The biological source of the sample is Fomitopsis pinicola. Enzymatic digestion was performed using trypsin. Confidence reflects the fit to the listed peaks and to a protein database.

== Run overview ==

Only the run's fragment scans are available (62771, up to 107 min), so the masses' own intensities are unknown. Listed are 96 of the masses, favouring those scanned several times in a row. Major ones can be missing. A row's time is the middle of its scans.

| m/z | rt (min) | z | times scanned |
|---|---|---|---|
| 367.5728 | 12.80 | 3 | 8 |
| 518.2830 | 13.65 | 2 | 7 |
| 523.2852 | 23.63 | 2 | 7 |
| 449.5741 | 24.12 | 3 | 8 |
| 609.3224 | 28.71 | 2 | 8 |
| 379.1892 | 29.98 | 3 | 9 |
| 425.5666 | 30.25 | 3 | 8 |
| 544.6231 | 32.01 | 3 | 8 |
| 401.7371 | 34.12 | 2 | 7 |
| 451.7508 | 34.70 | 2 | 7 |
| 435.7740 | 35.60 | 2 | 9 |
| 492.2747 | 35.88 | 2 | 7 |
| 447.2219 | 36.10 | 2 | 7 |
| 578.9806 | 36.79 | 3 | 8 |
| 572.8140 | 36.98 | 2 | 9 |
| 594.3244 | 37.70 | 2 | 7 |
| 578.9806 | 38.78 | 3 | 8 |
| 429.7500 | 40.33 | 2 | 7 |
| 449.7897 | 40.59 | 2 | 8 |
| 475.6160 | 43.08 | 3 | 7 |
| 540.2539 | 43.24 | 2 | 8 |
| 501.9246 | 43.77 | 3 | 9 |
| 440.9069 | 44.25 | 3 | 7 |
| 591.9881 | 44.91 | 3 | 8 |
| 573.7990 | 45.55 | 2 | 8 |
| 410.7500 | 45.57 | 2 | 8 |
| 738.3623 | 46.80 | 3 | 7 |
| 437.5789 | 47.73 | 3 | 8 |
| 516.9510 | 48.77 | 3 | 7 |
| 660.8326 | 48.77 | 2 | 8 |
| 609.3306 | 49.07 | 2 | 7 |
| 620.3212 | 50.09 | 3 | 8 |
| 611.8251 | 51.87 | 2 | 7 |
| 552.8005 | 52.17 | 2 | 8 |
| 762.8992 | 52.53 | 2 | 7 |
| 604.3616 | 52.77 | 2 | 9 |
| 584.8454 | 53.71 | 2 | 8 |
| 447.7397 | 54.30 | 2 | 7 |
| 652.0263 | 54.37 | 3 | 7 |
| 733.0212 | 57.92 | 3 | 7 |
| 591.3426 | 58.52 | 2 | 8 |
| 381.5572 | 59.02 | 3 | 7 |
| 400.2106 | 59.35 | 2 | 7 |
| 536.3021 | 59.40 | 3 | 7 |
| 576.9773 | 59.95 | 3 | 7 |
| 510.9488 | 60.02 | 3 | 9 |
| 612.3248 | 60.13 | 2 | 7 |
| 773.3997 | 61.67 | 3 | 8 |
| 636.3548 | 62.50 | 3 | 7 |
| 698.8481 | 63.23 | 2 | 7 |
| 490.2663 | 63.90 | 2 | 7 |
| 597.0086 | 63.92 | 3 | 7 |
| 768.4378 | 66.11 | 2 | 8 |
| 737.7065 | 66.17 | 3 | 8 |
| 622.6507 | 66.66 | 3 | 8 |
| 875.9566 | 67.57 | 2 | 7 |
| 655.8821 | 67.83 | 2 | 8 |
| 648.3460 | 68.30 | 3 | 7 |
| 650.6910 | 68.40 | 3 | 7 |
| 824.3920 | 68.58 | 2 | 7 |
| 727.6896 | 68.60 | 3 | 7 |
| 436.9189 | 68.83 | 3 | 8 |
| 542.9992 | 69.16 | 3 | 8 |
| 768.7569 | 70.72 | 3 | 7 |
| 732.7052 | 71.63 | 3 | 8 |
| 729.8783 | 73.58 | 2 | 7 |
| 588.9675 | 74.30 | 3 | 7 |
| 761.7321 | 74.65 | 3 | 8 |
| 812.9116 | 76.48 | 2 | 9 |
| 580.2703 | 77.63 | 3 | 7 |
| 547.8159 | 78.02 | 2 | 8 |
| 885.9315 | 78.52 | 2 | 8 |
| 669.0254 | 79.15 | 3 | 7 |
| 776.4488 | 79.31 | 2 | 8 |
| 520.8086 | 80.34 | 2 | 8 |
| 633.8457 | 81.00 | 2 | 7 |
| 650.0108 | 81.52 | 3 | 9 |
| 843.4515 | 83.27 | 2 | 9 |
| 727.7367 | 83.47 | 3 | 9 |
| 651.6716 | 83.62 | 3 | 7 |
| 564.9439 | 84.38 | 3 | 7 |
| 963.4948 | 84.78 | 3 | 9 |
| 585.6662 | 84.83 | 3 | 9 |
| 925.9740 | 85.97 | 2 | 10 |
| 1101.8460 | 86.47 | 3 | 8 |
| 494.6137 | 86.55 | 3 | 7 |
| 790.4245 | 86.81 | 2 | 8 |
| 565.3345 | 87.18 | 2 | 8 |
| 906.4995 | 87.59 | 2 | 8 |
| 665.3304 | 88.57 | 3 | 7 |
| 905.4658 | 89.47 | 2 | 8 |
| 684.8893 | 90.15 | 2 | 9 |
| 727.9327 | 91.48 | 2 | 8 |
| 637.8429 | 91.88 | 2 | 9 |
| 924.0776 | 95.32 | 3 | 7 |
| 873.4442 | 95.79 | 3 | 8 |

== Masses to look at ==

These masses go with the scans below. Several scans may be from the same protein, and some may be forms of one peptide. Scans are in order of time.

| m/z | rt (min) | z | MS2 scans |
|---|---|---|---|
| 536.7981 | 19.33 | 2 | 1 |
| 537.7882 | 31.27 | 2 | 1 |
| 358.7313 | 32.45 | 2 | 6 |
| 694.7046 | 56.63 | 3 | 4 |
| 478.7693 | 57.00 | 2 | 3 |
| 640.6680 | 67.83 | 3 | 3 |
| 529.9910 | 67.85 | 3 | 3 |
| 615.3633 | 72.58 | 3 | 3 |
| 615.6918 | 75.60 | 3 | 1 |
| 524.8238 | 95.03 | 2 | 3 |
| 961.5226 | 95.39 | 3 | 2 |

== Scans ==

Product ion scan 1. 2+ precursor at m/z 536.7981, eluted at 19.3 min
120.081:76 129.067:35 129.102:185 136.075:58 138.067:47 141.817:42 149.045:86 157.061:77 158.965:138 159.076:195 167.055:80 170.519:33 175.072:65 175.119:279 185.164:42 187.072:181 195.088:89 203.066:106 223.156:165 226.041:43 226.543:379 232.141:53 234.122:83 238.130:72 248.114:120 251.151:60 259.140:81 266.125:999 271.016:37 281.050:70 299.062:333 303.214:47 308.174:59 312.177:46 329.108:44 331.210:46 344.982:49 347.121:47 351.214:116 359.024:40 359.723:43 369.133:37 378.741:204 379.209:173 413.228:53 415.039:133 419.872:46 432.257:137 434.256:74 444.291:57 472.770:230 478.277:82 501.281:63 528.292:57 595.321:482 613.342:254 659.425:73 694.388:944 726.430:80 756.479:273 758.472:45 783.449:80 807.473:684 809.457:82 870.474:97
Proposed sequence: AGHIVYGVTR
Estimated probability: 0.99
Source protein: NAD-binding protein (FOMPIDRAFT_69056, S8G4H9, Fomitopsis schrenkii)
Ions assigned: [(129.07, "b2"), (136.08, "Imm-Y"), (175.12, "y1"), (195.09, "int. GH"), (223.16, "int. HI-CO"), (238.13, "a3"), (248.11, "b3-H2O"), (251.15, "int. HI"), (259.14, "y2-NH3"), (266.13, "b3"), (308.17, "int. GHI"), (351.21, "a4"), (379.21, "b4"), (432.26, "y4"), (472.77, "y8++"), (478.28, "b5"), (501.28, "y9++"), (595.32, "y5"), (694.39, "y6"), (807.47, "y7")]

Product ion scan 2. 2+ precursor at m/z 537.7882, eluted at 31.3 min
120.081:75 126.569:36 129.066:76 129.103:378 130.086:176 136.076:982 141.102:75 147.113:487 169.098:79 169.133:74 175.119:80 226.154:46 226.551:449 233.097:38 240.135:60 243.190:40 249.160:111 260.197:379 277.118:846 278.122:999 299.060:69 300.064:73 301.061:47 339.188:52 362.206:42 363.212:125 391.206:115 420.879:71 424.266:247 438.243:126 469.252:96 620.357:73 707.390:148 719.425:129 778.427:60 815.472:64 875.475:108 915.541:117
Proposed sequence: GAAPAAQYLGR
Estimated probability: 0.80
Competing matches: other 0.20
Source protein: Phenylalanine ammonia-lyase (FOMPIDRAFT_1022871, S8EH39, Fomitopsis schrenkii), if the peptide is right
Ions assigned: [(129.07, "b2"), (136.08, "Imm-Y"), (175.12, "y1"), (240.14, "int. AAP"), (438.24, "y8++"), (707.39, "y6"), (778.43, "y7"), (875.48, "y8")]

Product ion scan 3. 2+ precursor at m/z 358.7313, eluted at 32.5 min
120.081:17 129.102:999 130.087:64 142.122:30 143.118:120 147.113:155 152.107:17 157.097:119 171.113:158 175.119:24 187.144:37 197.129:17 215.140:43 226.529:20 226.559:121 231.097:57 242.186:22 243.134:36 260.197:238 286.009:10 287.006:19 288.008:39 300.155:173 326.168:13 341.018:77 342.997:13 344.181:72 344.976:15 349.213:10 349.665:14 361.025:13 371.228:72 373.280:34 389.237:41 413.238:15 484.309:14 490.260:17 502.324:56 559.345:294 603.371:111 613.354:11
Proposed sequence: no confident match

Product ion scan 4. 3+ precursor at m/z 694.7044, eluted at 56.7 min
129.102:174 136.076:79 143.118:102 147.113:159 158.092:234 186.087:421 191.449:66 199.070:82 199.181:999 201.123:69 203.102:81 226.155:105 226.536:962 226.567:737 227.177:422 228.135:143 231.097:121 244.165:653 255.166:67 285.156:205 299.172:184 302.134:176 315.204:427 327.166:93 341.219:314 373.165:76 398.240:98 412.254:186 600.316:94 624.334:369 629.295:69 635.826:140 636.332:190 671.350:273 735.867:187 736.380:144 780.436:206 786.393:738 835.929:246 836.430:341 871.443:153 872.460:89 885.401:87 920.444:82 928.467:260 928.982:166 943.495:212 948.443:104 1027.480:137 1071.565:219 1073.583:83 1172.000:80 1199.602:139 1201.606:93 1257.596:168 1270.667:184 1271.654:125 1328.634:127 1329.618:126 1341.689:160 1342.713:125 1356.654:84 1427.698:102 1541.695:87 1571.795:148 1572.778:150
Proposed sequence: LLNAVTEAAQQYRPPDAPK
Estimated probability: 0.99
Source protein: NAD-binding protein (FOMPIDRAFT_69056, S8G4H9, Fomitopsis schrenkii)
Ions assigned: [(129.10, "y1-H2O"), (136.08, "Imm-Y"), (147.11, "y1"), (158.09, "int. NA-CO"), (186.09, "int. NA"), (199.18, "a2"), (201.12, "int. VT"), (203.10, "int. TE-CO"), (226.16, "y2-H2O"), (227.18, "b2"), (228.14, "int. LN"), (231.10, "int. TE"), (244.17, "y2"), (285.16, "int. NAV"), (299.17, "int. LNA"), (302.13, "int. TEA"), (315.20, "y3"), (341.22, "b3"), (398.24, "int. LNAV"), (412.25, "b4"), (600.32, "y10++"), (624.33, "y6"), (635.83, "y11++"), (636.33, "y11++ 13C"), (671.35, "y12++"), (735.87, "y13++"), (780.44, "y7"), (786.39, "y14++"), (835.93, "y15++"), (836.43, "y15++ 13C"), (871.44, "y16++"), (928.47, "y17++"), (943.50, "y8"), (1071.57, "y9"), (1199.60, "y10"), (1270.67, "y11"), (1341.69, "y12"), (1571.80, "y14")]

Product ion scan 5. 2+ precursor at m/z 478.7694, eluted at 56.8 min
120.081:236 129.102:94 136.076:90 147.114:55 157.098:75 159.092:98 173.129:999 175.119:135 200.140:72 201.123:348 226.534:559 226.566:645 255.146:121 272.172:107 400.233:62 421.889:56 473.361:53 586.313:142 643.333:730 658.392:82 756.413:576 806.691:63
Proposed sequence: SLLGWQPR
Estimated probability: 0.99
Source protein: NAD-binding protein (FOMPIDRAFT_69056, S8G4H9, Fomitopsis schrenkii)
Ions assigned: [(159.09, "Imm-W"), (173.13, "a2"), (175.12, "y1"), (201.12, "b2"), (255.15, "y2-NH3"), (272.17, "y2"), (400.23, "y3"), (586.31, "y4"), (643.33, "y5"), (756.41, "y6")]

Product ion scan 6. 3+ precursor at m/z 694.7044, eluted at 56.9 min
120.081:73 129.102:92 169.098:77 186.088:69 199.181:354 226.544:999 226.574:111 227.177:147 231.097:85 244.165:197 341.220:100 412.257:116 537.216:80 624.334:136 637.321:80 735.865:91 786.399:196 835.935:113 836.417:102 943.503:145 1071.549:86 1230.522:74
Same precursor as scan 4 and at about the same time. Recurring here: scan 4's b4, y2, y6, y8, y9, y13++, y14++ and y15++.
Proposed sequence: LLNAVTEAAQQYRPPDAPK
Estimated probability: 0.99
Source protein: NAD-binding protein (FOMPIDRAFT_69056, S8G4H9, Fomitopsis schrenkii)
Ions assigned: [(129.10, "y1-H2O"), (169.10, "int. AP"), (186.09, "int. NA"), (199.18, "a2"), (227.18, "b2"), (231.10, "int. TE"), (244.17, "y2"), (341.22, "b3"), (412.26, "b4"), (624.33, "y6"), (735.87, "y13++"), (786.40, "y14++"), (835.94, "y15++"), (943.50, "y8"), (1071.55, "y9")]

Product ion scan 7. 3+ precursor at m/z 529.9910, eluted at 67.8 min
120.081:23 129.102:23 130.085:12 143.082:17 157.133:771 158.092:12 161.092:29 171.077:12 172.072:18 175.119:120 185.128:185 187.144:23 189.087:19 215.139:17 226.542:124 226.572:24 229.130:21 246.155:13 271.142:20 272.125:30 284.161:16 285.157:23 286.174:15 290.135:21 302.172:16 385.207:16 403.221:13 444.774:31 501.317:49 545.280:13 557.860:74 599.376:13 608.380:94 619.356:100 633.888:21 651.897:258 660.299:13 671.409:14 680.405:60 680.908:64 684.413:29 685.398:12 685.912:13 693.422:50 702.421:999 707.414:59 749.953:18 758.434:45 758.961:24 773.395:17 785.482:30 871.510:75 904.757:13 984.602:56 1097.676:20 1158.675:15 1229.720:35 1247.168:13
Proposed sequence: AITSTLLLRPYLAR
Estimated probability: 0.99
Source protein: NAD-binding protein (FOMPIDRAFT_69056, S8G4H9, Fomitopsis schrenkii)
Ions assigned: [(157.13, "a2"), (158.09, "y1-NH3"), (161.09, "int. TS-CO"), (171.08, "int. TS-H2O"), (175.12, "y1"), (185.13, "b2"), (187.14, "int. IT-CO"), (189.09, "int. TS"), (215.14, "int. IT"), (229.13, "y2-NH3"), (246.16, "y2"), (272.13, "int. TST-H2O"), (284.16, "int. ITS-H2O"), (286.17, "b3"), (290.14, "int. TST"), (302.17, "int. ITS"), (403.22, "int. ITST"), (444.77, "y7++"), (501.32, "y8++"), (557.86, "y9++"), (599.38, "y10-H2O++"), (608.38, "y10++"), (619.36, "y5"), (651.90, "y11++"), (693.42, "y12-H2O++"), (702.42, "y12++"), (707.41, "b13++"), (749.95, "y13-H2O++"), (758.43, "y6-NH3"), (758.96, "y13++"), (871.51, "y7-NH3"), (984.60, "y8-NH3"), (1097.68, "y9-NH3"), (1229.72, "b11")]

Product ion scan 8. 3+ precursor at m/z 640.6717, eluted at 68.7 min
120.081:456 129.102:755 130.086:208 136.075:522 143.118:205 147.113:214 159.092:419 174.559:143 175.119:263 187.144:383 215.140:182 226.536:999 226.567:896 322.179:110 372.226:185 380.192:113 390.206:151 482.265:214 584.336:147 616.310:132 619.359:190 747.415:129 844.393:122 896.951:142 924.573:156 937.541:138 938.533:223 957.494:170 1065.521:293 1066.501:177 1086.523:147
Proposed sequence: KAGLVDHLEIYYNAWK
Estimated probability: 0.90
Source protein: NAD-binding protein (FOMPIDRAFT_69056, S8G4H9, Fomitopsis schrenkii)
Ions assigned: [(120.08, "b3-H2O++"), (129.10, "y1-H2O"), (130.09, "y1-NH3"), (136.08, "Imm-Y"), (147.11, "y1"), (159.09, "Imm-W"), (380.19, "int. HLE"), (482.27, "b9++"), (584.34, "b6"), (844.39, "y6"), (957.49, "y7"), (1086.52, "y8")]

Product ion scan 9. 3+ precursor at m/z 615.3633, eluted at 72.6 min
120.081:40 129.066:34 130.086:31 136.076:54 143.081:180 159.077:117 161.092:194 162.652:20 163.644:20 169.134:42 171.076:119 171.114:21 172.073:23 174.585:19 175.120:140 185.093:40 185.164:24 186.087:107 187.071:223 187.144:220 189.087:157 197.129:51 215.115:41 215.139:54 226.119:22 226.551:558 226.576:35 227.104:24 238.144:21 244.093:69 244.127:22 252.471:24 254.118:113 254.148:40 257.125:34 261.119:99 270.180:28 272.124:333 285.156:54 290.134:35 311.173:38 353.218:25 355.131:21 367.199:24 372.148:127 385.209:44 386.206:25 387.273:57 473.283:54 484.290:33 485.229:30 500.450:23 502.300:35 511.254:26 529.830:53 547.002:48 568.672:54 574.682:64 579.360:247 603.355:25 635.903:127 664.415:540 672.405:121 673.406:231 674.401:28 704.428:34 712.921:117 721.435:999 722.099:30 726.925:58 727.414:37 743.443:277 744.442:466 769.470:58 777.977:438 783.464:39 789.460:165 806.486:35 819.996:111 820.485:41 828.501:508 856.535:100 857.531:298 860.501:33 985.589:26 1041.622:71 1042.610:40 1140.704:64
Proposed sequence: STTLNGIVIRPALLYGR
Estimated probability: 0.99
Source protein: NAD-binding protein (FOMPIDRAFT_69056, S8G4H9, Fomitopsis schrenkii)
Ions assigned: [(136.08, "Imm-Y"), (161.09, "a2"), (171.08, "b2-H2O"), (171.11, "int. GI"), (172.07, "int. NG"), (175.12, "y1"), (187.14, "int. TL-CO"), (189.09, "b2"), (197.13, "int. TL-H2O"), (215.12, "y2-NH3"), (215.14, "int. TL"), (270.18, "int. GIV"), (272.12, "b3-H2O"), (285.16, "int. LNG"), (290.13, "b3"), (385.21, "b4-H2O"), (386.21, "int. TLNG"), (473.28, "y8++"), (529.83, "y9++"), (579.36, "y10++"), (603.36, "b12-H2O++"), (635.90, "y11++"), (664.42, "y12++"), (712.92, "y13-NH3++"), (721.44, "y13++"), (769.47, "y14-NH3++"), (777.98, "y14++"), (789.46, "y7"), (820.00, "y15-NH3++"), (828.50, "y15++"), (1041.62, "y9-NH3")]

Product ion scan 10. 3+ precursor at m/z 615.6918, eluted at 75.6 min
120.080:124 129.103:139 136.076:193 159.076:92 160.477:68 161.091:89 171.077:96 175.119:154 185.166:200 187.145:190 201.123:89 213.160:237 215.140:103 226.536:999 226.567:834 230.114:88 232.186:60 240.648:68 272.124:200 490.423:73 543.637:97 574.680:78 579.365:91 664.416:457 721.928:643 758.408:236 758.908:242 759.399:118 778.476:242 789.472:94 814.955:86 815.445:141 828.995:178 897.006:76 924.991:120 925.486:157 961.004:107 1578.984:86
Against scan 9, this peptide measures about 0.99 Da heavier. The peaks in common include scan 9's y1, y7, y10++ and y12++. Shifted by that mass, divided by the ion's charge: that scan's y13++ to 721.93, y14++ to 778.48, y15++ to 829.00.
Proposed sequence: STTLN(+0.98)GIVIRPALLYGR
Estimated probability: 0.90
Source protein: NAD-binding protein (FOMPIDRAFT_69056, S8G4H9, Fomitopsis schrenkii)
Ions assigned: [(136.08, "Imm-Y"), (161.09, "a2"), (171.08, "b2-H2O"), (175.12, "y1"), (272.12, "b3-H2O"), (579.37, "y10++"), (664.42, "y12++"), (721.93, "y13++"), (778.48, "y14++"), (789.47, "y7"), (829.00, "y15++")]

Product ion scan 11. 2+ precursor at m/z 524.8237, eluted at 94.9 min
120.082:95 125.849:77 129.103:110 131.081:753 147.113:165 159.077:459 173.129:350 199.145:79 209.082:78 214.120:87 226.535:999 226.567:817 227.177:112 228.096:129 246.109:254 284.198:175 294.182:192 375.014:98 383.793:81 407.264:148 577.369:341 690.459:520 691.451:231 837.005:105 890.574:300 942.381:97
Proposed sequence: SASILGLLFK
Estimated probability: 0.99
Source protein: NAD-binding protein (FOMPIDRAFT_69056, S8G4H9, Fomitopsis schrenkii)
Ions assigned: [(120.08, "Imm-F"), (129.10, "y1-H2O"), (131.08, "a2"), (147.11, "y1"), (159.08, "b2"), (227.18, "int. IL"), (228.10, "b3-H2O"), (246.11, "b3"), (284.20, "int. ILG"), (294.18, "y2"), (407.26, "y3"), (577.37, "y5"), (690.46, "y6"), (890.57, "y8")]

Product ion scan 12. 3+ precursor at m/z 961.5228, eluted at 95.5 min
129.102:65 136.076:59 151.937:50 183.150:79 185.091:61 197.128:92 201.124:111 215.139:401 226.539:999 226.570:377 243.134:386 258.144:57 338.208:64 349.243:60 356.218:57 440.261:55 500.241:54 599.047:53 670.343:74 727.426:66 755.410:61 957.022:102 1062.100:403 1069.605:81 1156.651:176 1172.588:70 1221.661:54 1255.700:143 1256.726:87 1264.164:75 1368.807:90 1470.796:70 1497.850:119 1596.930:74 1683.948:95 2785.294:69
Proposed sequence: EIISDTTPITQSVELVSWRPLLEQK
Estimated probability: 0.99
Source protein: NAD-binding protein (FOMPIDRAFT_69056, S8G4H9, Fomitopsis schrenkii)
Ions assigned: [(129.10, "y1-H2O"), (201.12, "int. IS"), (215.14, "a2"), (243.13, "b2"), (258.14, "y2-NH3"), (338.21, "b3-H2O"), (356.22, "b3"), (727.43, "y6"), (957.02, "y16++"), (1062.10, "y18++"), (1069.61, "y8"), (1156.65, "y9"), (1255.70, "y10"), (1264.16, "y22++"), (1368.81, "y11"), (1497.85, "y12"), (1596.93, "y13"), (1683.95, "y14")]

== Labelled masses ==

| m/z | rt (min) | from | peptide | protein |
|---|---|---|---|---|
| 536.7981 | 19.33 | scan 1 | AGHIVYGVTR | NAD-binding protein (S8G4H9) |
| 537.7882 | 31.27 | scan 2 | GAAPAAQYLGR (uncertain) | Phenylalanine ammonia-lyase (S8EH39), if the peptide is right |
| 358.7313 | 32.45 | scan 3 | unknown | - |
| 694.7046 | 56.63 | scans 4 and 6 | LLNAVTEAAQQYRPPDAPK | NAD-binding protein (S8G4H9) |
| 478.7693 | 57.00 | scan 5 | SLLGWQPR | NAD-binding protein (S8G4H9) |
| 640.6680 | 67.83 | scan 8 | KAGLVDHLEIYYNAWK | NAD-binding protein (S8G4H9) |
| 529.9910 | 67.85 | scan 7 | AITSTLLLRPYLAR | NAD-binding protein (S8G4H9) |
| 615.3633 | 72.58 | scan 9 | STTLNGIVIRPALLYGR | NAD-binding protein (S8G4H9) |
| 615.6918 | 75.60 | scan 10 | STTLN(+0.98)GIVIRPALLYGR | NAD-binding protein (S8G4H9) |
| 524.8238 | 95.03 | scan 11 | SASILGLLFK | NAD-binding protein (S8G4H9) |
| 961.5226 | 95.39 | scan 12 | EIISDTTPITQSVELVSWRPLLEQK | NAD-binding protein (S8G4H9) |

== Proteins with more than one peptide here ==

- Scans 1, 4, 5, 6, 7, 8, 9, 10, 11 and 12: 8 peptides of NAD-binding protein (FOMPIDRAFT_69056, S8G4H9, Fomitopsis schrenkii). These scans cover residues 23-32, 83-101, 119-143, 147-173 and 255-292 of its 306 residues.